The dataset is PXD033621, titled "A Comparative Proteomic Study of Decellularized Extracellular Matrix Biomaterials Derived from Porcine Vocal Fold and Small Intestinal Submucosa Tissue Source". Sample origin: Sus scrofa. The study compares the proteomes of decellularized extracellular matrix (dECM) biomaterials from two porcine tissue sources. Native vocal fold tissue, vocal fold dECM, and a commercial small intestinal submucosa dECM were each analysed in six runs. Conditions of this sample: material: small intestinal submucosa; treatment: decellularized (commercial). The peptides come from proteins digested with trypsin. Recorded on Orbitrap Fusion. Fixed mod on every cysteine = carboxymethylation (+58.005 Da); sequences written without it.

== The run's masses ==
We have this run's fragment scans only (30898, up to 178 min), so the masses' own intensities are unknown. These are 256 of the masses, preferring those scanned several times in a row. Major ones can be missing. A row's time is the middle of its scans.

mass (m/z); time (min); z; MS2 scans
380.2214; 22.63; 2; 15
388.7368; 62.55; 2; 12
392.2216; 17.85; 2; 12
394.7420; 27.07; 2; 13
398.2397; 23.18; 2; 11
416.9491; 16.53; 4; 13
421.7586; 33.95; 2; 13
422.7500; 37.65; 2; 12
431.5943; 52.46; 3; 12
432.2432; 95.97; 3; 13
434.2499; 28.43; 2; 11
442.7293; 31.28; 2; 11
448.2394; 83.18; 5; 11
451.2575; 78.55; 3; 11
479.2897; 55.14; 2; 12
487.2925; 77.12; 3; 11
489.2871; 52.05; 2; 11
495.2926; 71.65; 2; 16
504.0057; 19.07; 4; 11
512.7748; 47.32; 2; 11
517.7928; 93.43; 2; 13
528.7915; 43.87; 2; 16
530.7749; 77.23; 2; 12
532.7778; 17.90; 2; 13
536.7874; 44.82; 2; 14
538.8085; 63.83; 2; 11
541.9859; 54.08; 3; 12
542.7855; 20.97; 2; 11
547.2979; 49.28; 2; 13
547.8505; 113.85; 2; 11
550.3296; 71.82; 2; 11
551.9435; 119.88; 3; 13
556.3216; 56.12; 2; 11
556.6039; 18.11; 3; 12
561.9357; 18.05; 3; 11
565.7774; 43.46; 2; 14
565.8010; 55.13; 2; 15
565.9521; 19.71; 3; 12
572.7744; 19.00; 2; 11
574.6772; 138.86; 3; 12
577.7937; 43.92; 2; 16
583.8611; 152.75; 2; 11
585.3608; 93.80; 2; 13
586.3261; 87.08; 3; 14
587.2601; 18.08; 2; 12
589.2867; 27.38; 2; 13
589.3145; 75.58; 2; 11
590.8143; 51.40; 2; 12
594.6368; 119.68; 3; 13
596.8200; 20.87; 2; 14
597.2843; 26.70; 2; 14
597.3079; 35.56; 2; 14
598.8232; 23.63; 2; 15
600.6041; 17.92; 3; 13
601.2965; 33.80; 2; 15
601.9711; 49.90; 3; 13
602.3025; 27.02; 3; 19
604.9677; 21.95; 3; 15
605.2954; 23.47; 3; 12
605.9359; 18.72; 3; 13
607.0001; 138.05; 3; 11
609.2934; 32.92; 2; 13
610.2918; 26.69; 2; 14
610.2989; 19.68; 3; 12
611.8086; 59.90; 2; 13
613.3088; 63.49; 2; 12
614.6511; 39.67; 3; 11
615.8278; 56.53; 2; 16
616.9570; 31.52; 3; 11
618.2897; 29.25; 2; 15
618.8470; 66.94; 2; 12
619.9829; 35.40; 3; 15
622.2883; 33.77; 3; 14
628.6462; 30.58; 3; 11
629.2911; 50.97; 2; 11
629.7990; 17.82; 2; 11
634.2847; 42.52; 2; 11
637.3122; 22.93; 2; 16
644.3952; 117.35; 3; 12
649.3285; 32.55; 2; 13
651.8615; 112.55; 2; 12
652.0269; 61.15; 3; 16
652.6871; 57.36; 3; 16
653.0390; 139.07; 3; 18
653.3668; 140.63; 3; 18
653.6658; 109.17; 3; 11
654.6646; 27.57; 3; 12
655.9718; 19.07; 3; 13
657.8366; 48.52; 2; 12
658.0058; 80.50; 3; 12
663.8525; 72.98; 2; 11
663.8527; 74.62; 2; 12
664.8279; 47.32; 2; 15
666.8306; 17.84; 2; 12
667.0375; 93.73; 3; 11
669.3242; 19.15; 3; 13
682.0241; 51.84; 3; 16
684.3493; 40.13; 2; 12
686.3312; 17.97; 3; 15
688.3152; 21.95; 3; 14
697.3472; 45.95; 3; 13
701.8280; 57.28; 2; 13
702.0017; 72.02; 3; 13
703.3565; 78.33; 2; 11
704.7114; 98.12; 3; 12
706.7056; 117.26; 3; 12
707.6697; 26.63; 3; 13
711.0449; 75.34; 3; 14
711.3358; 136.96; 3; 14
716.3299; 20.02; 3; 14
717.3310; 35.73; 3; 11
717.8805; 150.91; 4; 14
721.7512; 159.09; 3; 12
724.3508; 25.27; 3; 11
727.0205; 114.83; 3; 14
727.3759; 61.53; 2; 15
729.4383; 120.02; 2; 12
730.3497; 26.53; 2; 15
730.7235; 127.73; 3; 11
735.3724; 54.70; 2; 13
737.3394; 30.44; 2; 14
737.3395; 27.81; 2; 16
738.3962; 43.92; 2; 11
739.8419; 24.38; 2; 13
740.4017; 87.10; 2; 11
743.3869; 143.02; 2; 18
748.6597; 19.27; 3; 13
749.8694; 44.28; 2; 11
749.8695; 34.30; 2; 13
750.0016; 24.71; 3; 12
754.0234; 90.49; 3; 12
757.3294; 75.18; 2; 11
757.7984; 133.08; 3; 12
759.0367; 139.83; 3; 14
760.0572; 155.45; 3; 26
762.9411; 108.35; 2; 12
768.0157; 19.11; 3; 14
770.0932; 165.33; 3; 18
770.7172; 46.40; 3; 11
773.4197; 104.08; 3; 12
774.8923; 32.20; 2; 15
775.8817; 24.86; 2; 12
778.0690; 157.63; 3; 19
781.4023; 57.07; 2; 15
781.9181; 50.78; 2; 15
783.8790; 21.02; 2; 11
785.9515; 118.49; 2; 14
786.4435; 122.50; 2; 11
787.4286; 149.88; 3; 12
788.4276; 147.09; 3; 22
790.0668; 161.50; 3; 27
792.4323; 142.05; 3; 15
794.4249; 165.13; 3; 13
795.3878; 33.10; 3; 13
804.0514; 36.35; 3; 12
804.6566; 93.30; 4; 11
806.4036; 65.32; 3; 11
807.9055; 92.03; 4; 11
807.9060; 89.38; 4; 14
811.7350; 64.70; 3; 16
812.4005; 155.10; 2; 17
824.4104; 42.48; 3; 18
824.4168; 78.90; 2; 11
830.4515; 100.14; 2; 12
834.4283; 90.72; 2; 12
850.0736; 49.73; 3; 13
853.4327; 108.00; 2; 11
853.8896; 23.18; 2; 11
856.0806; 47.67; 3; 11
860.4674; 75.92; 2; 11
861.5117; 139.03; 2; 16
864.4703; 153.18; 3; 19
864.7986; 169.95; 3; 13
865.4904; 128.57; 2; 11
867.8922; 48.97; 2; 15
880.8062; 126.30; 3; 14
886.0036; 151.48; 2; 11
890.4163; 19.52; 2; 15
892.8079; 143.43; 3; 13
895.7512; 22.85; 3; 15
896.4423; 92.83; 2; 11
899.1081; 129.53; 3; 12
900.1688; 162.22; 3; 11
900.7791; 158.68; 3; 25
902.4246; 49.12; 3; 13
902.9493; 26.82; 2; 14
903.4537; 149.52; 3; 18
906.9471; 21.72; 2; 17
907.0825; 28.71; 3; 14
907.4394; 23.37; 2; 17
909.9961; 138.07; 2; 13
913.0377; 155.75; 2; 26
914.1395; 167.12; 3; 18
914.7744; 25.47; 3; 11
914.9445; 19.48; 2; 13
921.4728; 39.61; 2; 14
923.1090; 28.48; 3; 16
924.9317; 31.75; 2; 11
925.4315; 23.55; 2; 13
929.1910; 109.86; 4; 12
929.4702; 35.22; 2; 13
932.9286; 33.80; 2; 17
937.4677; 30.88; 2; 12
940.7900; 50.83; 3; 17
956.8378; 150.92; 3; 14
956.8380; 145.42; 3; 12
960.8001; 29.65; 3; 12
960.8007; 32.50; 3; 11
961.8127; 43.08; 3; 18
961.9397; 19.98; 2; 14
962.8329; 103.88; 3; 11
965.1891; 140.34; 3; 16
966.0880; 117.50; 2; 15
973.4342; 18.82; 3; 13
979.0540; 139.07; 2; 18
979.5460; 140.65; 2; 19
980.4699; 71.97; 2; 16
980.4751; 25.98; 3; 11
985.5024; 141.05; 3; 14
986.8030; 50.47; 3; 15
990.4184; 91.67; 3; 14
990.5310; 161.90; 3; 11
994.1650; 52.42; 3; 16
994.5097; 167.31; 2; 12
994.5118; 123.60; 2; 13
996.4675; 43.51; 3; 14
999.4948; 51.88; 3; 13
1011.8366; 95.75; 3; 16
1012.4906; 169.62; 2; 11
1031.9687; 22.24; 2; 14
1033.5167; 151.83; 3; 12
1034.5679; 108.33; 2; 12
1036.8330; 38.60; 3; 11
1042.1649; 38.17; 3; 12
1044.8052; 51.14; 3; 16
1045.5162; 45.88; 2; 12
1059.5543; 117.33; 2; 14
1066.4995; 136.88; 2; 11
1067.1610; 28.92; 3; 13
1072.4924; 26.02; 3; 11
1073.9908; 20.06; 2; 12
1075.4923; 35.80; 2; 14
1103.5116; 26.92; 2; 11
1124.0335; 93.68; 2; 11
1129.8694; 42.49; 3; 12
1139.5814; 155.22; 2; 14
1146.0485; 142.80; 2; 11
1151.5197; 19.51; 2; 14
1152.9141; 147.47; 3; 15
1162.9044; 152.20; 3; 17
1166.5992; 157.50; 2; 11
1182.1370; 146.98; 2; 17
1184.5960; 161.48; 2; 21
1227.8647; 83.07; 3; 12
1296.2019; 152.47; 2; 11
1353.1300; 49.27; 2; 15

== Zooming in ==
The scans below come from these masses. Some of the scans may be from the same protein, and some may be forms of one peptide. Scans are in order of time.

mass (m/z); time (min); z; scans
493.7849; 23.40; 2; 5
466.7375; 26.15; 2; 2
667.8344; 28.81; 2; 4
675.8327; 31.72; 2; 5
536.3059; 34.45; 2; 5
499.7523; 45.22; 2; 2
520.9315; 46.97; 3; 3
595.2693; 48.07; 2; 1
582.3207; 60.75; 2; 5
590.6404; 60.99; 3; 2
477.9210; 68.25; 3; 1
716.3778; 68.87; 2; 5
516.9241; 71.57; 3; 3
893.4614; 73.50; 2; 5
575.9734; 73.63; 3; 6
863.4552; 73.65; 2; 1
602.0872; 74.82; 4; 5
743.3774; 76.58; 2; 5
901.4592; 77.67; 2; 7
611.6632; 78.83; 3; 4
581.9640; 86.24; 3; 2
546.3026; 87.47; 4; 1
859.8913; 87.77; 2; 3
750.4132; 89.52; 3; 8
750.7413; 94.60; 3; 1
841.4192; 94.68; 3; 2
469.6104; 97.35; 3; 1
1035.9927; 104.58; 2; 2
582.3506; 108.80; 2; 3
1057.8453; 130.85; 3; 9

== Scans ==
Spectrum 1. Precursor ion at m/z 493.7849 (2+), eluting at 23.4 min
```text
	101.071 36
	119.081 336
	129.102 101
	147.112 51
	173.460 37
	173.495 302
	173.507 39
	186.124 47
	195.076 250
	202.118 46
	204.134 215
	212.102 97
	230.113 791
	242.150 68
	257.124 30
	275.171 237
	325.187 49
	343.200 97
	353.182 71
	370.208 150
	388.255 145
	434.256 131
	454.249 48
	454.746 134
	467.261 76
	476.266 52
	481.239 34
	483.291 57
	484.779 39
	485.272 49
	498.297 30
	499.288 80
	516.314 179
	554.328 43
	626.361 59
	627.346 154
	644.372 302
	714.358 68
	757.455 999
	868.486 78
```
Fragment ions:
y1 +K 147.112
y2 +G 204.134
y3 +A 275.171
y4 +I 388.255
y5 +Q 516.314
y6 +Q 644.372
y7 +L 757.455
b2 +TQ 230.113
b3 +L 343.200
y1-H2O 129.102
y2-H2O 186.124
y5-NH3 499.288
y6-NH3 627.346
y8-NH3 868.486
b2-H2O 212.102
b3-H2O 325.187
a2 202.118
precursor-H2O²⁺ 484.779
precursor-NH3²⁺ 485.272
int. QL 242.150
int. QQ 257.124
int. QLQ 370.208
int. LQQI 483.291
imm(Q) 101.071
Possible peptides:
1. TQLQQIAGK (prob. 99%)
Protein: Collagen alpha-5(VI) chain (COL6A5, A0A8D1H7U8)

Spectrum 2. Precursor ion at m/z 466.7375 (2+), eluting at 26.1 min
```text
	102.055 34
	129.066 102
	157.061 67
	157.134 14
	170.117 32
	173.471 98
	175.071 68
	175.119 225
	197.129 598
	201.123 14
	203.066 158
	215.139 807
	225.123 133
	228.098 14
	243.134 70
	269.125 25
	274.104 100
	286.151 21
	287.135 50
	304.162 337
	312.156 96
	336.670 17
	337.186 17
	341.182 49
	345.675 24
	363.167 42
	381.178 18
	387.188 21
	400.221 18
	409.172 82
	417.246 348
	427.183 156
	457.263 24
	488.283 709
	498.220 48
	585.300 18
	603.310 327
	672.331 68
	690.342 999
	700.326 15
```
Fragment ions:
y1 +R 175.119
y2 +E 304.162
y3 +I 417.246
y4 +A 488.283
y5 +D 603.310
y6 +S 690.342
y6²⁺ 345.675
b2 +EI 243.134
y2-H2O 286.151
y2-NH3 287.135
y3-NH3 400.221
y5-H2O 585.300
y6-H2O 672.331
y6-H2O²⁺ 336.670
b2-H2O 225.123
b3-H2O 312.156
b4-H2O 427.183
b5-H2O 498.220
a1 102.055
a2 215.139
int. SD-CO 175.071
int. IS 201.123
int. SD 203.066
int. SDA 274.104
int. ISDA 387.188
Possible peptides:
1. EISDAIER (prob. 99%)
Protein: Collagen alpha-5(VI) chain (COL6A5, A0A8D1H7U8)

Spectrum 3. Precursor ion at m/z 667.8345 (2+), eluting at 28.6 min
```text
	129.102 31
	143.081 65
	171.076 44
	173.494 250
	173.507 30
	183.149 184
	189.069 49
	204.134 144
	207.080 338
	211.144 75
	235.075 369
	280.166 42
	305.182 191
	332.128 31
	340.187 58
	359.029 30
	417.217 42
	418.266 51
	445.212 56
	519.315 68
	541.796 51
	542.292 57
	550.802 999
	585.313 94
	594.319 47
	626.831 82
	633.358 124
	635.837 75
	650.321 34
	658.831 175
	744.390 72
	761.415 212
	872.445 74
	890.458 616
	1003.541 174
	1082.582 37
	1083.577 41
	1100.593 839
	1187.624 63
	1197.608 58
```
Fragment ions:
y2 +GK 204.134
y3 +T 305.182
y4 +L 418.266
y5 +T 519.315
y6 +N 633.358
y7 +Q 761.415
y8 +E 890.458
y9 +I 1003.541
y10 +P 1100.593
y10²⁺ 550.802
y11 +S 1187.624
y11²⁺ 594.319
b2 +M(ox)S 235.075
b3 +P 332.128
b4 +I 445.212
y1-H2O 129.102
y7-NH3 744.390
y8-H2O 872.445
y10-H2O 1082.582
y10-NH3 1083.577
y10-H2O²⁺ 541.796
y10-NH3²⁺ 542.292
y11-H2O²⁺ 585.313
b2-CH4SO 171.076
a2 207.080
a4 417.217
precursor-CH4SO²⁺ 635.837
precursor-H2O²⁺ 658.831
int. PI-CO 183.149
int. PI 211.144
int. PIE 340.187
Possible peptides:
1. M(ox)SPIEQNTLTGK (prob. 99%)
Protein: Collagen alpha-5(VI) chain (COL6A5, A0A8D1H7U8)

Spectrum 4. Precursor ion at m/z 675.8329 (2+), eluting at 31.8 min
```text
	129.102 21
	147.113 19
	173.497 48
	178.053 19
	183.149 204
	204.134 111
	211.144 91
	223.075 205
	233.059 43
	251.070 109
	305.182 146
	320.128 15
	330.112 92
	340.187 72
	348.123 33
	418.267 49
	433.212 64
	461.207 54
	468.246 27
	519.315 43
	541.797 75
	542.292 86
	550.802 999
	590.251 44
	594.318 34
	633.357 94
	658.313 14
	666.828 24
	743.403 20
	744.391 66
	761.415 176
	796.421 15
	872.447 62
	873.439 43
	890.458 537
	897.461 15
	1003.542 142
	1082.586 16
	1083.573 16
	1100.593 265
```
Compared with scan 3, this peptide measures about 16.00 Da heavier. The peaks in common include scan 3's y5, y6, y7, y8, y9, y10, y10²⁺ and y11²⁺. Moved by the same mass: that scan's b2 to 251.070, b3 to 348.123, b4 to 461.207.
Fragment ions:
y1 +K 147.113
y2 +G 204.134
y3 +T 305.182
y4 +L 418.267
y5 +T 519.315
y6 +N 633.357
y7 +Q 761.415
y8 +E 890.458
y9 +I 1003.542
y10 +P 1100.593
y10²⁺ 550.802
y11²⁺ +S 594.318
b2 +M(diox)S 251.070
b3 +P 348.123
b4 +I 461.207
b5 +E 590.251
y1-H2O 129.102
y7-H2O 743.403
y7-NH3 744.391
y8-H2O 872.447
y8-NH3 873.439
y10-H2O 1082.586
y10-NH3 1083.573
y10-H2O²⁺ 541.797
y10-NH3²⁺ 542.292
b2-H2O 233.059
b3-H2O 330.112
a2 223.075
a3 320.128
a4 433.212
precursor-H2O²⁺ 666.828
int. PI-CO 183.149
int. PI 211.144
int. PIE 340.187
int. PIEQ 468.246
Possible peptides:
1. M(diox)SPIEQNTLTGK (prob. 90%)
Protein: Collagen alpha-5(VI) chain (COL6A5, A0A8D1H7U8)

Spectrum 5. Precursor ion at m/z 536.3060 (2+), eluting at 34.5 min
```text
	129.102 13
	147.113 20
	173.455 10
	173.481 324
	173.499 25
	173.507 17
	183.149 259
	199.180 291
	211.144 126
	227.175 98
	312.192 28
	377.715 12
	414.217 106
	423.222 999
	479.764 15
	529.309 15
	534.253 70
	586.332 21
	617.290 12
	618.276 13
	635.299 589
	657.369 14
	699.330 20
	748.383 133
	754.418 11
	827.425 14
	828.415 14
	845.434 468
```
Fragment ions:
y1 +K 147.113
y5 534.253
y6 +T 635.299
y7 +I 748.383
y8 +P 845.434
y8²⁺ 423.222
y9²⁺ +L 479.764
b2 +LL 227.175
y1-H2O 129.102
y6-H2O 617.290
y6-NH3 618.276
y8-H2O 827.425
y8-NH3 828.415
y8-H2O²⁺ 414.217
a2 199.180
int. LP-CO 183.149
int. LP 211.144
int. PIT 312.192
Possible peptides:
1. LLPITGNSEK (prob. 99%)
Protein: Collagen alpha-5(VI) chain (COL6A5, A0A8D1H7U8)

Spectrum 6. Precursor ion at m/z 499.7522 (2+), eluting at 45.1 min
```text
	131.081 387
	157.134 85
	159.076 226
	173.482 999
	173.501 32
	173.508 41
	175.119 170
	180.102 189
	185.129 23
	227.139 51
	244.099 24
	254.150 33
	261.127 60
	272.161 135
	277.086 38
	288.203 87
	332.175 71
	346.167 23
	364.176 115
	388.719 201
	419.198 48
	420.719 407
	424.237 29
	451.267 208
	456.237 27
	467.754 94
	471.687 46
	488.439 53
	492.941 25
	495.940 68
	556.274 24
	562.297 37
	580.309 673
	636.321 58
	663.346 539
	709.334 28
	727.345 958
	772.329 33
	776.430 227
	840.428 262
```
Fragment ions:
y1 +R 175.119
y2 +L 288.203
y3 +Y 451.267
y4 +E 580.309
y5 +M(ox) 727.345
y5²⁺ 364.176
y6 +I 840.428
y6²⁺ 420.719
y7²⁺ +A 456.237
b2 +SA 159.076
b3 +I 272.161
b4 +M(ox) 419.198
y4-H2O 562.297
y5-CH4SO 663.346
y5-H2O 709.334
y5-CH4SO²⁺ 332.175
y6-CH4SO 776.430
y6-CH4SO²⁺ 388.719
y7-CH4SO²⁺ 424.237
b3-H2O 254.150
a2 131.081
precursor-CH4SO²⁺ 467.754
int. AI-CO 157.134
int. AI 185.129
int. IM(ox) 261.127
int. M(ox)E 277.086
Possible peptides:
1. SAIM(ox)EYLR (prob. 99%)
Protein: Collagen alpha-5(VI) chain (COL6A5, A0A8D1H7U8)

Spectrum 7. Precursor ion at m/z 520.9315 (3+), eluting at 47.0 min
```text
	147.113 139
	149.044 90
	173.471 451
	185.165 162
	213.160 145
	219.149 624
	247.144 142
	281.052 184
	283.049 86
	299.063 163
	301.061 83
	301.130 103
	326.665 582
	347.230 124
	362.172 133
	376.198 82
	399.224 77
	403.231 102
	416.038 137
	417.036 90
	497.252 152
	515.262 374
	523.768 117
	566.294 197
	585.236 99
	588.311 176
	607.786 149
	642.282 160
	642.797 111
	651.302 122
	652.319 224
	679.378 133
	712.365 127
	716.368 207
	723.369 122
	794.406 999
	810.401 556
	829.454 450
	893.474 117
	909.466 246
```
Fragment ions:
y1 +K 147.113
y3 +SL 347.230
y6 +NFD 723.369
y7 +S 810.401
y8 +V 909.466
y9²⁺ +H 523.768
y12²⁺ +YTI 712.365
b2 +HY 301.130
b4 +TI 515.262
b5 +H 652.319
b5²⁺ 326.665
b6²⁺ +V 376.198
b10²⁺ 607.786
b11²⁺ +S 651.302
b4-H2O 497.252
Possible peptides:
1. HYTIHVSNFDSLK (prob. 99%)
Protein: Collagen alpha-5(VI) chain (COL6A5, A0A8D1H7U8)
Probably co-isolated: FVDLYGAQK (2+, m/z 520.77): b2 247.144, b3 362.172, y4 403.231, y5 566.294, y6 679.378, y7 794.406, y8 893.474

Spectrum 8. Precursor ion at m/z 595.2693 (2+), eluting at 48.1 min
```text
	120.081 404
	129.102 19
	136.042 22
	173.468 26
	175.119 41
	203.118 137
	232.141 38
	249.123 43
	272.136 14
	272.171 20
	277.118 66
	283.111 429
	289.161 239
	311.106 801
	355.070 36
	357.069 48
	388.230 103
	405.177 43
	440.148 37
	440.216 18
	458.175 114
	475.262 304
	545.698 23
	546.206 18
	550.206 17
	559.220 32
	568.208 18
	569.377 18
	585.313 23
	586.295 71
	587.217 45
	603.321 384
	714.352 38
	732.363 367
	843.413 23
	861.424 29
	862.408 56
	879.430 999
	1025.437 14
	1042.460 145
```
Fragment ions:
y1 +R 175.119
y2 +G 232.141
y3 +G 289.161
y4 +V 388.230
y5 +S 475.262
y6 +Q 603.321
y7 +E 732.363
y8 +F 879.430
y8²⁺ 440.216
y9 +M(diox) 1042.460
b2 +FM(diox) 311.106
b3 +F 458.175
b4 +E 587.217
y3-NH3 272.136
y6-H2O 585.313
y6-NH3 586.295
y7-H2O 714.352
y8-H2O 861.424
y8-NH3 862.408
y9-NH3 1025.437
a2 283.111
a4 559.220
int. FE-CO 249.123
int. FE 277.118
int. FEQ 405.177
int. M(diox)FE 440.148
int. M(diox)FEQ 568.208
imm(F) 120.081
Possible peptides:
1. FM(diox)FEQSVGGR (prob. 90%)
Protein: Collagen alpha-5(VI) chain (COL6A5, A0A8D1H7U8)

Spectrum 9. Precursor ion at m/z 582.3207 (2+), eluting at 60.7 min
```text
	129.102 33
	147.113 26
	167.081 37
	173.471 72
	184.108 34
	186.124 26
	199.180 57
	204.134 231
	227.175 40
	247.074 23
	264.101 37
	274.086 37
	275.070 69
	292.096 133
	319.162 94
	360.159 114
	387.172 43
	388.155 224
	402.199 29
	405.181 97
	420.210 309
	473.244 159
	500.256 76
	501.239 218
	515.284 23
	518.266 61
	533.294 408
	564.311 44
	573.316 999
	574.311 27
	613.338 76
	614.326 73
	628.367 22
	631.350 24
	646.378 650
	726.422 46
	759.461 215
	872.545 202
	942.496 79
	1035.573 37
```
Fragment ions:
y1 +K 147.113
y2 +G 204.134
y3 +D 319.162
y4 +T 420.210
y5 +I 533.294
y6 +I 646.378
y7 +I 759.461
y8 +L 872.545
y9 +M(diox) 1035.573
b2 +QM(diox) 292.096
b3 +L 405.181
b4 +I 518.266
b5 +I 631.350
y1-H2O 129.102
y2-H2O 186.124
y4-H2O 402.199
y5-H2O 515.284
y6-H2O 628.367
b2-H2O 274.086
b2-NH3 275.070
b3-H2O 387.172
b3-NH3 388.155
b4-H2O 500.256
b4-NH3 501.239
b5-H2O 613.338
b5-NH3 614.326
b6-H2O 726.422
b8-H2O 942.496
a2 264.101
precursor-H2O²⁺ 573.316
int. LI-CO 199.180
int. LI 227.175
Possible peptides:
1. QM(diox)LIIITDGK (prob. 90%)
Protein: Collagen alpha-5(VI) chain (COL6A5, A0A8D1H7U8)

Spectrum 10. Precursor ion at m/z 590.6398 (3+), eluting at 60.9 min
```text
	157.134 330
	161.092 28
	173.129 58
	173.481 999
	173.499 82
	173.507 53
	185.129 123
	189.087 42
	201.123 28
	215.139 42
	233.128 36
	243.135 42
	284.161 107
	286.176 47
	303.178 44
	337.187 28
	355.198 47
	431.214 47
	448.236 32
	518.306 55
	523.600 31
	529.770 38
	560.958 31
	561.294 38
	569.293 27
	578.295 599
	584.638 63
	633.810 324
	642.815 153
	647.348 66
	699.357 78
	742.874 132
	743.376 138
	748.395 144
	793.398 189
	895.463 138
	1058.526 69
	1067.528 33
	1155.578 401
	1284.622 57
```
Fragment ions:
y3 +GAR 303.178
y5 +SK 518.306
y6 +E 647.348
y7 +T 748.395
y8 +F 895.463
y8²⁺ 448.236
y9 +Y 1058.526
y9²⁺ 529.770
y10 +P 1155.578
y10²⁺ 578.295
y11 +E 1284.622
y11²⁺ 642.815
y12²⁺ +I 699.357
y13²⁺ +S 742.874
y14²⁺ +T 793.398
b2 +AL 185.129
b3 +T 286.176
y10-H2O²⁺ 569.293
y11-H2O²⁺ 633.810
b4-H2O 355.198
a2 157.134
precursor-H2O³⁺ 584.638
int. TS-CO 161.092
int. SI-CO 173.129
int. TS 189.087
int. SI 201.123
int. LT 215.139
int. IE 243.135
int. TSIE 431.214
y13²⁺ iso1 743.376
Possible peptides:
1. ALTSIEPYFTESKGAR (prob. 99%)
Protein: Collagen alpha-5(VI) chain (COL6A5, A0A8D1H7U8)

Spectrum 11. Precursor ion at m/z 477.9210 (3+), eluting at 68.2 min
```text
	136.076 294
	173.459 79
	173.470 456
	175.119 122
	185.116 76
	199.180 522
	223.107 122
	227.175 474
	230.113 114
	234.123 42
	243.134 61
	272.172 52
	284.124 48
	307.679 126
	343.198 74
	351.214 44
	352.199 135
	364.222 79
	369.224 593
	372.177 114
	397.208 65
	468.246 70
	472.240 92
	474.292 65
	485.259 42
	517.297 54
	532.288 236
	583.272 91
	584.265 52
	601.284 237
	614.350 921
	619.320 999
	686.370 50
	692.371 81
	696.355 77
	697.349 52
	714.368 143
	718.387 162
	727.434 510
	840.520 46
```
Fragment ions:
y1 +R 175.119
y2 +P 272.172
y3 +P 369.224
y3²⁺ 185.116
y4 +Y 532.288
y5 +S 619.320
y6 +V 718.387
b2 +TQ 230.113
b3 +L 343.198
b4 +E 472.240
b5 +E 601.284
b6 +I 714.368
y3-H2O 351.214
y3-NH3 352.199
b5-H2O 583.272
b6-H2O 696.355
a6 686.370
int. LE 243.134
int. LEE 372.177
int. LEEI 485.259
imm(Y) 136.076
Possible peptides:
1. TQLEEIVSYPPR (prob. 99%)
Protein: Collagen alpha-5(VI) chain (COL6A5, A0A8D1H7U8)

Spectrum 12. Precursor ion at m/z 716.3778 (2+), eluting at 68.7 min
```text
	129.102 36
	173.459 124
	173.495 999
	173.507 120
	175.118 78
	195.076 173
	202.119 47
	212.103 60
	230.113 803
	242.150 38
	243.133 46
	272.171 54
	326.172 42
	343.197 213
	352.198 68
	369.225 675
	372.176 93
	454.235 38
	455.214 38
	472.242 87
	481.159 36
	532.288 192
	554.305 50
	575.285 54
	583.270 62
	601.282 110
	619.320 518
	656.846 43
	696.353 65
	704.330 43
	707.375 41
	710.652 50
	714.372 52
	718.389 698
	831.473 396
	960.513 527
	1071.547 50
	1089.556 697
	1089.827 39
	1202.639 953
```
Same neutral mass as scan 11, at another charge and at about the same time. Recurring here: scan 11's b5, b6, y1, y2, y3, y4, y5 and y6.
Fragment ions:
y1 +R 175.118
y2 +P 272.171
y3 +P 369.225
y4 +Y 532.288
y5 +S 619.320
y6 +V 718.389
y7 +I 831.473
y8 +E 960.513
y9 +E 1089.556
y10 +L 1202.639
b2 +TQ 230.113
b3 +L 343.197
b4 +E 472.242
b5 +E 601.282
b6 +I 714.372
y3-NH3 352.198
y9-H2O 1071.547
y11-H2O²⁺ 656.846
b2-H2O 212.103
b3-NH3 326.172
b4-NH3 455.214
b5-H2O 583.270
b6-H2O 696.353
a2 202.119
precursor-H2O²⁺ 707.375
int. QL 242.150
int. LE 243.133
int. LEE 372.176
Possible peptides:
1. TQLEEIVSYPPR (prob. 99%)
Protein: Collagen alpha-5(VI) chain (COL6A5, A0A8D1H7U8)

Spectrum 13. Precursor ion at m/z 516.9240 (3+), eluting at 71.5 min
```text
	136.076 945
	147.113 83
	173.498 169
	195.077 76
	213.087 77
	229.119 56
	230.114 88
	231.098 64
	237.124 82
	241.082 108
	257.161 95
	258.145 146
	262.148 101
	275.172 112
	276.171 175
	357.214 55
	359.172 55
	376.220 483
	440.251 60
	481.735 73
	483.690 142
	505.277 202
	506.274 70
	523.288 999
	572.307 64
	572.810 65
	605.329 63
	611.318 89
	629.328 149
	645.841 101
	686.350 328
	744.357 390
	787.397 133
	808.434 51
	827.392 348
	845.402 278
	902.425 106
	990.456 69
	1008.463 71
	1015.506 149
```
Fragment ions:
y1 +K 147.113
y2 +Q 275.172
y3 +T 376.220
y4 +F 523.288
y4²⁺ 262.148
y5 +Y 686.350
y6 +T 787.397
y7 +D 902.425
y8 +L 1015.506
y9²⁺ +K 572.307
y10²⁺ +F 645.841
y2-H2O 257.161
y2-NH3 258.145
y4-H2O 505.277
b2-H2O 241.082
b5-H2O 629.328
b6-H2O 744.357
b7-H2O 845.402
b8-H2O 1008.463
a2 231.098
int. LD 229.119
int. TQ 230.114
int. FK 276.171
int. KLD 357.214
imm(Y) 136.076
y9²⁺ iso1 572.810
Possible peptides:
1. EEFKLDTYFTQK (prob. 99%)
Protein: Collagen alpha-5(VI) chain (COL6A5, A0A8D1H7U8)

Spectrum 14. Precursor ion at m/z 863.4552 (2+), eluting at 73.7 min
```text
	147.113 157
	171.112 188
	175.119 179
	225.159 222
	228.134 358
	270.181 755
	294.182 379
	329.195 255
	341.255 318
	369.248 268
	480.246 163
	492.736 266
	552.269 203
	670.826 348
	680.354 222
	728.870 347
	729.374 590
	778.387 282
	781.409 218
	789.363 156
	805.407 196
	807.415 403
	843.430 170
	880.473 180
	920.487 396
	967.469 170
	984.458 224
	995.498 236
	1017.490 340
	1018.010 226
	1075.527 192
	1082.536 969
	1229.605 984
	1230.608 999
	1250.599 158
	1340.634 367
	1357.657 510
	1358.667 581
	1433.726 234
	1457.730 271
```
Fragment ions:
y1 +K 147.113
y2 +F 294.182
y4 +EE 552.269
y5 +K 680.354
y6 +T 781.409
y7 +V 880.473
y8 +D 995.498
y9 +S 1082.536
y10 +F 1229.605
y11 +Q 1357.657
y12²⁺ +V 728.870
b2 +IG 171.112
b3 +V 270.181
b4 +V 369.248
y11-NH3 1340.634
y11-NH3²⁺ 670.826
a4 341.255
int. VQ 228.134
y12²⁺ iso1 729.374
y10 iso1 1230.608
y11 iso1 1358.667
Possible peptides:
1. IGVVQFSDVTKEEFK (prob. 99%)
Protein: Collagen alpha-5(VI) chain (COL6A5, A0A8D1H7U8)

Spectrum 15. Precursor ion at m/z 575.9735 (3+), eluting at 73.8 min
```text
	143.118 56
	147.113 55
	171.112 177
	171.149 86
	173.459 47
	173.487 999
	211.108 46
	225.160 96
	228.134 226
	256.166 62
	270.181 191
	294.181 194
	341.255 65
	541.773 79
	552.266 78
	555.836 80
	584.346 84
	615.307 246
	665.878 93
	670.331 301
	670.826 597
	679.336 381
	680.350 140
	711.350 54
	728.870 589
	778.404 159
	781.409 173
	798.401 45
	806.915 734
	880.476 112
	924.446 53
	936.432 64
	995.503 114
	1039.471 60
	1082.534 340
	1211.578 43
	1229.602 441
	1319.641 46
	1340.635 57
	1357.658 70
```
Same neutral mass as scan 14, at another charge and at about the same time. The peaks in common include scan 14's y4, y6, y7, y8, y9, y10, y11 and y12²⁺.
Fragment ions:
y1 +K 147.113
y2 +F 294.181
y4 +EE 552.266
y6 +TK 781.409
y7 +V 880.476
y8 +D 995.503
y9 +S 1082.534
y9²⁺ 541.773
y10 +F 1229.602
y10²⁺ 615.307
y11 +Q 1357.658
y11²⁺ 679.336
y12²⁺ +V 728.870
y13²⁺ +V 778.404
y14²⁺ +G 806.915
b2 +IG 171.112
b3 +V 270.181
y11-NH3 1340.635
y11-H2O²⁺ 670.331
y11-NH3²⁺ 670.826
y14-NH3²⁺ 798.401
a2 143.118
int. VQ 228.134
int. GVV 256.166
Possible peptides:
1. IGVVQFSDVTKEEFK (prob. 99%)
Protein: Collagen alpha-5(VI) chain (COL6A5, A0A8D1H7U8)

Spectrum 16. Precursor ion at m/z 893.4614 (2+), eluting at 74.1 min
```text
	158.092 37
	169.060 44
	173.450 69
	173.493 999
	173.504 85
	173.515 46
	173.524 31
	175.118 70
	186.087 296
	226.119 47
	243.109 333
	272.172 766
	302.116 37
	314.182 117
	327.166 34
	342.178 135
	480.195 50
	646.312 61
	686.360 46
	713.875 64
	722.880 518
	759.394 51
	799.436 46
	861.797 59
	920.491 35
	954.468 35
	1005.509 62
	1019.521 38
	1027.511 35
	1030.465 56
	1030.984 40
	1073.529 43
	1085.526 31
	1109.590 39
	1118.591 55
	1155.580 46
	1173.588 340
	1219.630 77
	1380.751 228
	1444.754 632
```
Fragment ions:
y1 +R 175.118
y2 +P 272.172
y6 646.312
y7 +I 759.394
y9 +M(ox)V 1005.509
y10 +L 1118.591
y11 +T 1219.630
y13 +PQ 1444.754
y13²⁺ 722.880
b2 +NA 186.087
b3 +G 243.109
b4 +V 342.178
b10 1027.511
y13-CH4SO 1380.751
y13-H2O²⁺ 713.875
b2-NH3 169.060
a2 158.092
a4 314.182
int. PQ 226.119
int. PQT 327.166
Possible peptides:
1. NAGVPQTLM(ox)VITSADPR (prob. 99%)
Protein: Collagen alpha-5(VI) chain (COL6A5, A0A8D1H7U8)

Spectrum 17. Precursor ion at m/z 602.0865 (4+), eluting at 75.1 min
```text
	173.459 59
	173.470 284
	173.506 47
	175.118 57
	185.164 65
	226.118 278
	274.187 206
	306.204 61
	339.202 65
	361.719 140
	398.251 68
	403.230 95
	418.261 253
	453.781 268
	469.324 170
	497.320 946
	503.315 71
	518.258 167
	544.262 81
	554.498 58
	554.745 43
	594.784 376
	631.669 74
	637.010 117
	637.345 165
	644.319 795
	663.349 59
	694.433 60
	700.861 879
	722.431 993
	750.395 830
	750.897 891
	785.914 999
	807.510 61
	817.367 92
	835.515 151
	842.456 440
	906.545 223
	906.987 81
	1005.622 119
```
Fragment ions:
y1 +R 175.118
y2 +V 274.187
y3 +E 403.230
y4 +D 518.258
y7 +PSD 817.367
y9²⁺ +NR 544.262
y10²⁺ +T 594.784
y11²⁺ +V 644.319
y12²⁺ +L 700.861
y13²⁺ +V 750.395
y14²⁺ +A 785.914
y15²⁺ +I 842.456
y17³⁺ +PQ 637.010
b4 398.251
b5 +V 497.320
b7 +PQ 722.431
b7²⁺ 361.719
b8 +I 835.515
b8²⁺ 418.261
b9 +A 906.545
b9²⁺ 453.781
b10 +V 1005.622
b10²⁺ 503.315
a5 469.324
a7 694.433
int. PQ 226.118
int. PQI 339.202
y17³⁺ iso1 637.345
y13²⁺ iso1 750.897
Possible peptides:
1. RALGVPQIAVLVTNRPSDDEVR (prob. 99%)
Protein: Collagen alpha-5(VI) chain (COL6A5, A0A8D1H7U8)

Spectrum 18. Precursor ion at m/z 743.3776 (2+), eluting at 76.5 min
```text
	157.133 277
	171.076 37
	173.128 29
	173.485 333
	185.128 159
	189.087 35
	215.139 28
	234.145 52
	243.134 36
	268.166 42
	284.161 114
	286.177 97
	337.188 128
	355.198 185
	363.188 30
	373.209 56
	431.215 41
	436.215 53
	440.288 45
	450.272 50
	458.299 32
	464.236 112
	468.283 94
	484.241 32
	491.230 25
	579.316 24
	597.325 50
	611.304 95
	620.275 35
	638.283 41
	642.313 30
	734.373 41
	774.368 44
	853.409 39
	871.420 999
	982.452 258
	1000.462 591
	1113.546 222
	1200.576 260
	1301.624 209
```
Compared with scan 10, this peptide measures about 284.16 Da lighter. The peaks in common include scan 10's b2 and b3. Moved by the same mass: that scan's y5 to 234.145 (y2 here), y6 to 363.188 (y3 here), y7 to 464.236 (y4 here), y8 to 611.304 (y5 here), y9 to 774.368 (y6 here).
Fragment ions:
y2 +SK 234.145
y3 +E 363.188
y4 +T 464.236
y5 +F 611.304
y6 +Y 774.368
y7 +P 871.420
y7²⁺ 436.215
y8 +E 1000.462
y9 +I 1113.546
y10 +S 1200.576
y11 +T 1301.624
b2 +AL 185.128
b3 +T 286.177
b4 +S 373.209
y7-H2O 853.409
y8-H2O 982.452
y11-H2O²⁺ 642.313
b3-H2O 268.166
b4-H2O 355.198
b5-H2O 468.283
b6-H2O 597.325
a2 157.133
precursor-H2O²⁺ 734.373
int. TS-H2O 171.076
int. TS 189.087
int. LT 215.139
int. IE 243.134
int. TSIE 431.215
int. PYFTE 638.283
Possible peptides:
1. ALTSIEPYFTESK (prob. 99%)
Protein: Collagen alpha-5(VI) chain (COL6A5, A0A8D1H7U8)

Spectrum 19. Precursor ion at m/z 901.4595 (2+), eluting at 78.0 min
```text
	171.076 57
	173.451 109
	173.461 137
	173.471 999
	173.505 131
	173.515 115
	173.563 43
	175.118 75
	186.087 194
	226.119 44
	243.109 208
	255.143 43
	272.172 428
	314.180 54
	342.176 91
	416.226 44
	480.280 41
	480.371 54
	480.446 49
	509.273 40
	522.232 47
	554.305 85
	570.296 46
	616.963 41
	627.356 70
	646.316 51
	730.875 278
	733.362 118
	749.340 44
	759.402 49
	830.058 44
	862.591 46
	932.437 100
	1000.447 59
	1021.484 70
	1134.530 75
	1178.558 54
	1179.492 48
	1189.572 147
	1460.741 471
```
Fragment ions:
y1 +R 175.118
y2 +P 272.172
y6 646.316
y7 +I 759.402
y13 1460.741
y13²⁺ 730.875
b2 +NA 186.087
b3 +G 243.109
b4 +V 342.176
y2-NH3 255.143
a4 314.180
Possible peptides:
1. NAGVP(ox)QTLM(ox)VITSADPR (prob. 35%)
Protein: Collagen alpha-5(VI) chain (COL6A5, A0A8D1H7U8), if the peptide is right

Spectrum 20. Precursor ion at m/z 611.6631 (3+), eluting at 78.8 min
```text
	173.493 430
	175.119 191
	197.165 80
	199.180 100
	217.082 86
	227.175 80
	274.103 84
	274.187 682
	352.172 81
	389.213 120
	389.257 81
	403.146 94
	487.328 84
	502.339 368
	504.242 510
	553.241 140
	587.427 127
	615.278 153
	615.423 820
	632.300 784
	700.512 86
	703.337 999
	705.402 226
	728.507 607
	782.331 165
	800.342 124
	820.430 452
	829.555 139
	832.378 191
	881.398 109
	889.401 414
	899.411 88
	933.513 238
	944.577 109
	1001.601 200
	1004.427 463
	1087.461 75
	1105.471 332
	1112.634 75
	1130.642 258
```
Fragment ions:
y1 +R 175.119
y2 +V 274.187
y3 +D 389.213
y4 +D 504.242
y5 +Q 632.300
y6 +A 703.337
y6²⁺ 352.172
y7 +E 832.378
y8 +G 889.401
y9 +D 1004.427
y10 +T 1105.471
y10²⁺ 553.241
b3 +KFL 389.257
b4 +I 502.339
b5 +L 615.423
b6 +I 728.507
b7 +T 829.555
b8 +D 944.577
b9 +G 1001.601
b10 +E 1130.642
y5-NH3 615.278
y10-H2O 1087.461
b10-H2O 1112.634
a5 587.427
a6 700.512
int. LI-CO 199.180
int. TD 217.082
int. LI 227.175
int. TDG 274.103
int. TDGE 403.146
int. FLIL 487.328
Possible peptides:
1. KFLILITDGEAQDDVR (prob. 99%)
Protein: Collagen alpha-5(VI) chain (COL6A5, A0A8D1H7U8)
Probably co-isolated: SPEQQETVLDGNFIVR (3+, m/z 611.31): y6 705.402, b7 800.342, y7 820.430, b8 899.411, y8 933.513

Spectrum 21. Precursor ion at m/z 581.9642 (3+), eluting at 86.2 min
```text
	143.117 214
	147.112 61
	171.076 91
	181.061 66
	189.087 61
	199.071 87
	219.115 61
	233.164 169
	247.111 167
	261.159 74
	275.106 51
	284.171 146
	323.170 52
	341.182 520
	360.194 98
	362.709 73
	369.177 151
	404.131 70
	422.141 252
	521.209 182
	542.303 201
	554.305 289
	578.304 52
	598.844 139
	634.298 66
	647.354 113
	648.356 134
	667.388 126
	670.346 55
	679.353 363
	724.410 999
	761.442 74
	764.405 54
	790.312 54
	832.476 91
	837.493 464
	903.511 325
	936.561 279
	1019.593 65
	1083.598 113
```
Fragment ions:
y1 +K 147.112
y2 +H 284.171
y5 +GNV 554.305
y6 +L 667.388
y7 +G 724.410
y7²⁺ 362.709
y8 +L 837.493
y9 +V 936.561
y10 +M(ox) 1083.598
y10²⁺ 542.303
y11²⁺ +I 598.844
y12²⁺ +C 679.353
y14²⁺ +GI 764.405
y10-CH4SO 1019.593
y12-CH4SO²⁺ 647.354
b2-H2O 199.071
b4-H2O 369.177
b7-H2O 790.312
a2 189.087
int. M(ox)V-CO 219.115
int. M(ox)V 247.111
int. IC 275.106
int. IM(ox)V 360.194
int. CIM(ox) 422.141
int. CIM(ox)V 521.209
Possible peptides:
1. ESGICIM(ox)VLGLGNVHK (prob. 99%)
Protein: Collagen alpha-5(VI) chain (COL6A5, A0A8D1H7U8)

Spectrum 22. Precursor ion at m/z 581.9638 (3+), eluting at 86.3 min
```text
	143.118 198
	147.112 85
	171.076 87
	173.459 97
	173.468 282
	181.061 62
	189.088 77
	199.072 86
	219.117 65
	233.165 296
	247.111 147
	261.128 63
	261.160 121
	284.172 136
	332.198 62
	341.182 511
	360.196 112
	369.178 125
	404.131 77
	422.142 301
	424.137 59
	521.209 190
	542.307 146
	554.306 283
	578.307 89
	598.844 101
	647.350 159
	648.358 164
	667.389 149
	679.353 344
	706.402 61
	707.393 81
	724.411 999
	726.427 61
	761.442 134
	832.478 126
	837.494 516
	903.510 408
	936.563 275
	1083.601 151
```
The same precursor as scan 21 and at about the same time. Recurring here: that scan's y6, y7, y8, y9, y10, y10²⁺, y11²⁺ and y12²⁺.
Fragment ions:
y1 +K 147.112
y2 +H 284.172
y5 +GNV 554.306
y6 +L 667.389
y7 +G 724.411
y8 +L 837.494
y9 +V 936.563
y10 +M(ox) 1083.601
y10²⁺ 542.307
y11²⁺ +I 598.844
y12²⁺ +C 679.353
y12-CH4SO²⁺ 647.350
b2-H2O 199.072
b4-H2O 369.178
a2 189.088
int. M(ox)V-CO 219.117
int. M(ox)V 247.111
int. IM(ox) 261.128
int. IM(ox)V 360.196
int. CIM(ox) 422.142
int. CIM(ox)V 521.209
Possible peptides:
1. ESGICIM(ox)VLGLGNVHK (prob. 99%)
Protein: Collagen alpha-5(VI) chain (COL6A5, A0A8D1H7U8)

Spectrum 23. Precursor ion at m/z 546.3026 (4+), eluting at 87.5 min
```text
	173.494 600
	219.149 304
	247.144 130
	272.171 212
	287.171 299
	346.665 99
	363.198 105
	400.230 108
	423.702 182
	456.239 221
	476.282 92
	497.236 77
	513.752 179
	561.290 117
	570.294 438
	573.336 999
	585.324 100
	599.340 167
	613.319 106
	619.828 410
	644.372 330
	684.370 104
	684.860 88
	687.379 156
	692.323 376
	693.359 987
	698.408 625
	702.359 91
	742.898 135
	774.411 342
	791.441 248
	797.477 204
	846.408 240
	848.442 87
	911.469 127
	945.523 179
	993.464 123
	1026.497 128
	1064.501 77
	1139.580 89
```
Fragment ions:
y2 +PR 272.171
y3 +Q 400.230
y6 +SSI 687.379
y7 +S 774.411
y8 +H 911.469
y8²⁺ 456.239
y9 +D 1026.497
y9²⁺ 513.752
y10 +L 1139.580
y10²⁺ 570.294
y11²⁺ +V 619.828
y12²⁺ +F 693.359
y13²⁺ +V 742.898
b5 599.340
b6 +V 698.408
b7 +V 797.477
y10-H2O²⁺ 561.290
int. VF-CO 219.149
int. VF 247.144
Possible peptides:
1. IKELDVVFVLDHSSSIQPR (prob. 99%)
Protein: Collagen alpha-5(VI) chain (COL6A5, A0A8D1H7U8)

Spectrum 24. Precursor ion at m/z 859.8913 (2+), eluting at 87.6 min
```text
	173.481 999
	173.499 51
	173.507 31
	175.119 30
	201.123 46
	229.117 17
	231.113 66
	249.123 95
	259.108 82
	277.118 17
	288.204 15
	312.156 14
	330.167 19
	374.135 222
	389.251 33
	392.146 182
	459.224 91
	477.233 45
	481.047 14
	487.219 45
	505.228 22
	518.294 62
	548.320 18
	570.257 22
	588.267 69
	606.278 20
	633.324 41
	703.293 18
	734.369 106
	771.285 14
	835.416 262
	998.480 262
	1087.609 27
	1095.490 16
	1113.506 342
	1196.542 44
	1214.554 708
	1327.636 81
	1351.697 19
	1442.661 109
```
Fragment ions:
y1 +R 175.119
y2 +L 288.204
y3 +T 389.251
y4 +E 518.294
y5 +D 633.324
y6 +T 734.369
y7 +T 835.416
y8 +Y 998.480
y9 +D 1113.506
y10 +T 1214.554
y11 +I 1327.636
y12 +D 1442.661
b2 +EF 277.118
b3 +D 392.146
b4 +I 505.228
b5 +T 606.278
y9-H2O 1095.490
y10-H2O 1196.542
b2-H2O 259.108
b3-H2O 374.135
b4-H2O 487.219
b5-H2O 588.267
b6-H2O 703.293
a2 249.123
a4 477.233
int. DI-CO 201.123
int. DI 229.117
int. DIT-H2O 312.156
int. DIT 330.167
Possible peptides:
1. EFDITDYTTDETLR (prob. 99%)
Protein: Collagen alpha-5(VI) chain (COL6A5, A0A8D1H7U8)

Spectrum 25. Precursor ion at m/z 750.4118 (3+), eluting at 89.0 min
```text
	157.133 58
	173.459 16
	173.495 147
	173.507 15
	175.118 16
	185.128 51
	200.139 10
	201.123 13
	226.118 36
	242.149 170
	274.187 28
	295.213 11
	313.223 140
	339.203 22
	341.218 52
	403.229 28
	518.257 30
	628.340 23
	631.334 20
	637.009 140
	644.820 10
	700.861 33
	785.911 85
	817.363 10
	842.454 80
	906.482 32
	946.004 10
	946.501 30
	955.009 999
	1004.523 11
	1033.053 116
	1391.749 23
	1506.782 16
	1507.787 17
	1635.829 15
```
Compared with scan 17, the neutral mass is about 156.10 Da lighter. Recurring here: that scan's y1, y2, y3, y4, y7, y12²⁺, y14²⁺ and y15²⁺. Moved by the same mass: scan 17's b4 to 242.149 (b3 here), b5 to 341.218 (b4 here).
Fragment ions:
y1 +R 175.118
y2 +V 274.187
y3 +E 403.229
y4 +D 518.257
y7 +PSD 817.363
y12²⁺ 700.861
y14²⁺ +AV 785.911
y15²⁺ +I 842.454
y16²⁺ +Q 906.482
y17²⁺ +P 955.009
y19²⁺ +GV 1033.053
b2 +AL 185.128
b3 +G 242.149
b4 +V 341.218
y17-H2O²⁺ 946.004
y17-NH3²⁺ 946.501
a2 157.133
a4 313.223
int. VT 201.123
int. PQ 226.118
int. PQI 339.203
Possible peptides:
1. ALGVPQIAVLVTNRPSDDEVR (prob. 99%)
Protein: Collagen alpha-5(VI) chain (COL6A5, A0A8D1H7U8)

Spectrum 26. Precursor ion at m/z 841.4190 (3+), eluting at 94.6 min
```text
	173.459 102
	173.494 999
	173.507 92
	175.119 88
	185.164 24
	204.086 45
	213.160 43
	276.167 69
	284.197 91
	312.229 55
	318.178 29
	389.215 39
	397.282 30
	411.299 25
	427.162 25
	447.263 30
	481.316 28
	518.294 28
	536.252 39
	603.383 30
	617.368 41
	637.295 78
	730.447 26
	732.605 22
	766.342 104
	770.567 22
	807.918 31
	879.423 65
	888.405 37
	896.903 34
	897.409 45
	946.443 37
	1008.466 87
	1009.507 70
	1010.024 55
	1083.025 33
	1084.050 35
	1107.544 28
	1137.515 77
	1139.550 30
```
Fragment ions:
y3 +GNK 318.178
y4 +A 389.215
y5 +M(ox) 536.252
y6 +T 637.295
y7 +E 766.342
y8 +L 879.423
y9 +E 1008.466
y10 +E 1137.515
y17²⁺ 896.903
y18²⁺ +V 946.443
b3 +GII 284.197
b4 +I 397.282
b7 +YAV 730.447
y17-NH3²⁺ 888.405
int. IYAV 447.263
y17²⁺ iso1 897.409
Possible peptides:
1. GIIIYAVGVGEANQEELETM(ox)AGNK (prob. 99%)
Protein: Collagen alpha-5(VI) chain (COL6A5, A0A8D1H7U8)

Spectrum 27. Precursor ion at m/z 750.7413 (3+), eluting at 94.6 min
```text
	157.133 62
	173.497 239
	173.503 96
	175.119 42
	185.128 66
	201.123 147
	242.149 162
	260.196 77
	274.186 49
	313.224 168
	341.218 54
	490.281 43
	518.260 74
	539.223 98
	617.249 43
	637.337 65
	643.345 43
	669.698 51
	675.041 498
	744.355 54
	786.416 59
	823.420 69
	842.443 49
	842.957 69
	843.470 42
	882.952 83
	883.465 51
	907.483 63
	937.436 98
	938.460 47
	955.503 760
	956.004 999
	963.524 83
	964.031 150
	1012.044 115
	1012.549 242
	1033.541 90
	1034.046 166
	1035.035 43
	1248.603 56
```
Compared with scan 25, this peptide measures about 0.99 Da heavier. Shared peaks include scan 25's b2, b3, b4, y1, y2 and y4. Shifted by that mass, divided by the ion's charge: that scan's y14²⁺ to 786.416, y15²⁺ to 842.957, y17²⁺ to 955.503, y19²⁺ to 1033.541.
Fragment ions:
y1 +R 175.119
y2 +V 274.186
y4 +DE 518.260
y14²⁺ 786.416
y15²⁺ +I 842.957
y17²⁺ +PQ 955.503
y19²⁺ +GV 1033.541
b2 +AL 185.128
b3 +G 242.149
b4 +V 341.218
a2 157.133
a4 313.224
y17²⁺ iso1 956.004
y19²⁺ iso1 1034.046
Possible peptides:
1. ALGVPQIAVLVTN(deam)RPSDDEVR (prob. 75%)
Protein: Collagen alpha-5(VI) chain (COL6A5, A0A8D1H7U8), if the peptide is right

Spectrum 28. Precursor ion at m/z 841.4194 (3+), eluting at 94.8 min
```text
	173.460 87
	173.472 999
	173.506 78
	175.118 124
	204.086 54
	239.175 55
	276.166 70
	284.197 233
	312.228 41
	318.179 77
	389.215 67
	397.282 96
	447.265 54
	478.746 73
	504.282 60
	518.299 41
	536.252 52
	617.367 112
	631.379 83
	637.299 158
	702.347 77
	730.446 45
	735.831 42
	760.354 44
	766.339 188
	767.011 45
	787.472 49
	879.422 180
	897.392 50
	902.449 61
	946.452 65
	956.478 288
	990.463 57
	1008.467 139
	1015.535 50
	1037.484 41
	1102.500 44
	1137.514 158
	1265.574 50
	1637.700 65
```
The same precursor as scan 26 and at about the same time. The peaks in common include that scan's y4, y5, y6, y7, y8, y9, y10 and y18²⁺.
Fragment ions:
y3 +GNK 318.179
y4 +A 389.215
y5 +M(ox) 536.252
y6 +T 637.299
y7 +E 766.339
y8 +L 879.422
y9 +E 1008.467
y10 +E 1137.514
y11 +Q 1265.574
y18²⁺ 946.452
b3 +GII 284.197
b4 +I 397.282
b6 +YA 631.379
b7 +V 730.446
b8 +G 787.472
y7-CH4SO 702.347
y9-H2O 990.463
int. IYAV 447.265
Possible peptides:
1. GIIIYAVGVGEANQEELETM(ox)AGNK (prob. 99%)
Protein: Collagen alpha-5(VI) chain (COL6A5, A0A8D1H7U8)

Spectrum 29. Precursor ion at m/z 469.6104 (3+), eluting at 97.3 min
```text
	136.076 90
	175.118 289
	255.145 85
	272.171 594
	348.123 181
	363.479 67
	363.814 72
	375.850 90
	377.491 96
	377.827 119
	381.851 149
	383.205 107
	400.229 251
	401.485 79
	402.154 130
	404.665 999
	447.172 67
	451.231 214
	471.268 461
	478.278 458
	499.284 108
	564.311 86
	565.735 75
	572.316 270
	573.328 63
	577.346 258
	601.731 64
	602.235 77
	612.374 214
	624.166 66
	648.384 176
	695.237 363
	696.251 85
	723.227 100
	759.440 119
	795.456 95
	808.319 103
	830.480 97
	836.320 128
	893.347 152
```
Fragment ions:
y1 +R 175.118
y4 +GVF 478.278
y5 +V 577.346
y6 +A 648.384
y7 +F 795.456
b5 499.284
b6 +I 612.374
b7 +F 759.440
b8 +A 830.480
Possible peptides:
1. DKGVVIFAVGVFR (prob. 99%)
Protein: Collagen alpha-5(VI) chain (COL6A5, A0A8D1H7U8)

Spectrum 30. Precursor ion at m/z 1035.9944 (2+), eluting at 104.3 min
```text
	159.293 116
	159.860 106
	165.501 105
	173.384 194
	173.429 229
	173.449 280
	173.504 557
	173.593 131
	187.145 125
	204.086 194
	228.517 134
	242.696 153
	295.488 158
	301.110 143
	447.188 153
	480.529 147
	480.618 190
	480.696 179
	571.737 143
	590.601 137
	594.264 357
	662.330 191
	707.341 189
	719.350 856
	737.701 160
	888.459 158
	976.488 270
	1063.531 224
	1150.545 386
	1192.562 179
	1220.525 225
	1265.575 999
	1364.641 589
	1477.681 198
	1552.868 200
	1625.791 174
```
Fragment ions:
y5 662.330
y6 +G 719.350
y9 +GSI 976.488
y10 +S 1063.531
y11 +S 1150.545
y12 +D 1265.575
y13 +V 1364.641
b4 447.188
b5 +F 594.264
b6 +L 707.341
Possible peptides:
1. ADIM(ox)FLVDSSGSIGPENFR (prob. 99%)
Protein: Collagen alpha-5(VI) chain (COL6A5, A0A8D1H7U8)

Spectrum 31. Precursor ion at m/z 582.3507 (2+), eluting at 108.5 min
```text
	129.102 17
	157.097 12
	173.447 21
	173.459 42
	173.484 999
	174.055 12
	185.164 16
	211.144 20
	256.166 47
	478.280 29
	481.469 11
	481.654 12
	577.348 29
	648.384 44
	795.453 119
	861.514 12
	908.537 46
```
Compared with scan 29, this peptide measures about 243.12 Da lighter. Recurring here: that scan's y4, y5, y6 and y7. Moved by the same mass: that scan's b5 to 256.166 (b3 here).
Fragment ions:
y4 478.280
y5 +V 577.348
y6 +A 648.384
y7 +F 795.453
y8 +I 908.537
b2 +GV 157.097
b3 +V 256.166
a2 129.102
Possible peptides:
1. GVVIFAVGVFR (prob. 99%)
Protein: Collagen alpha-5(VI) chain (COL6A5, A0A8D1H7U8)

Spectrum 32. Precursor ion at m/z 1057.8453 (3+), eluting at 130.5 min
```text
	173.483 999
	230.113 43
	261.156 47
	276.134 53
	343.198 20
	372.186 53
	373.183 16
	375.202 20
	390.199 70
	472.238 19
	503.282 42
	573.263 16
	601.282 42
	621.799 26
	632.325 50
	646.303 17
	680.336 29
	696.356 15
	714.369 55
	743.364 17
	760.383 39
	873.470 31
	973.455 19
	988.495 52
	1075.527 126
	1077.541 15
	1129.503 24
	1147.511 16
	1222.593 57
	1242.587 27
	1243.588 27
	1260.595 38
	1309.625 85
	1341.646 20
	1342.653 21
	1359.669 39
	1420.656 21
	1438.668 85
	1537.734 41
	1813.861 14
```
Fragment ions:
y2 +NK 261.156
y3 +E 390.199
y4 +I 503.282
y5 +E 632.325
y6 +Q 760.383
y7 +L 873.470
y8 +D 988.495
y9 +S 1075.527
y10 +F 1222.593
y11 +S 1309.625
y12 +E 1438.668
y13 +V 1537.734
b2 +TQ 230.113
b3 +L 343.198
b4 +E 472.238
b5 +E 601.282
b6 +I 714.369
b9 +SGD 973.455
b11 +SS 1147.511
b12 +L 1260.595
b13 +V 1359.669
y3-H2O 372.186
y6-NH3 743.364
y12-H2O 1420.656
b6-H2O 696.356
b11-H2O 1129.503
b12-H2O 1242.587
b13-H2O 1341.646
int. FQ 276.134
int. VFQ 375.202
b12-H2O iso1 1243.588
b13-H2O iso1 1342.653
Possible peptides:
1. TQLEEISGDSSLVFQVESFSDLQEIENK (prob. 99%)
Protein: Collagen alpha-5(VI) chain (COL6A5, A0A8D1H7U8)

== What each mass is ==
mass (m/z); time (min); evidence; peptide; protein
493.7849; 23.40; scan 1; TQLQQIAGK; COL6A5
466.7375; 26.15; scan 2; EISDAIER; COL6A5
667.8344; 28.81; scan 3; M(ox)SPIEQNTLTGK; COL6A5
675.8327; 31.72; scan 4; M(diox)SPIEQNTLTGK; COL6A5
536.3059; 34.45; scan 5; LLPITGNSEK; COL6A5
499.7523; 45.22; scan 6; SAIM(ox)EYLR; COL6A5
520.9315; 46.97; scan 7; HYTIHVSNFDSLK; COL6A5
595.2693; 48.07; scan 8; FM(diox)FEQSVGGR; COL6A5
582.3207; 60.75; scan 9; QM(diox)LIIITDGK; COL6A5
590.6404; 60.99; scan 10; ALTSIEPYFTESKGAR; COL6A5
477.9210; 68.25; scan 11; TQLEEIVSYPPR; COL6A5
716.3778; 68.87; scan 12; TQLEEIVSYPPR; COL6A5
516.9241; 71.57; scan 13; EEFKLDTYFTQK; COL6A5
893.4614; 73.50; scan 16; NAGVPQTLM(ox)VITSADPR; COL6A5
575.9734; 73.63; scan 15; IGVVQFSDVTKEEFK; COL6A5
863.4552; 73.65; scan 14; IGVVQFSDVTKEEFK; COL6A5
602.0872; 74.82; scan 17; RALGVPQIAVLVTNRPSDDEVR; COL6A5
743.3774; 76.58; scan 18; ALTSIEPYFTESK; COL6A5
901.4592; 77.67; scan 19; NAGVP(ox)QTLM(ox)VITSADPR (only a guess); COL6A5, if the peptide is right
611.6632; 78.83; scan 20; KFLILITDGEAQDDVR; COL6A5
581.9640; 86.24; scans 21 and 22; ESGICIM(ox)VLGLGNVHK; COL6A5
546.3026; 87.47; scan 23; IKELDVVFVLDHSSSIQPR; COL6A5
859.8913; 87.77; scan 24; EFDITDYTTDETLR; COL6A5
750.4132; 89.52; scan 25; ALGVPQIAVLVTNRPSDDEVR; COL6A5
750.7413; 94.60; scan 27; ALGVPQIAVLVTN(deam)RPSDDEVR (uncertain); COL6A5, if the peptide is right
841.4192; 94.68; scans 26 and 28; GIIIYAVGVGEANQEELETM(ox)AGNK; COL6A5
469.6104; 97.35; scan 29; DKGVVIFAVGVFR; COL6A5
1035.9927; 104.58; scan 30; ADIM(ox)FLVDSSGSIGPENFR; COL6A5
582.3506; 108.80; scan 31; GVVIFAVGVFR; COL6A5
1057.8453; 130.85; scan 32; TQLEEISGDSSLVFQVESFSDLQEIENK; COL6A5

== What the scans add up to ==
- Scans 1, 2, 3, 4, 5, 6, 7, 8, 9, 10, 11, 12, 13, 14, 15, 16, 17, 18, 20, 21, 22, 23, 24, 25, 26, 28, 29, 30, 31 and 32: 25 peptides of Collagen alpha-5(VI) chain (COL6A5, A0A8D1H7U8). These scans cover residues 329-350, 374-385, 488-501, 579-587, 622-640, 662-720, 725-740, 748-760, 764-791, 805-823, 868-875, 911-920, 938-974, 1086-1095, 1097-1113, 1125-1140 and 1143-1152 of its 2593 residues. Scans 19 and 27 may belong here too.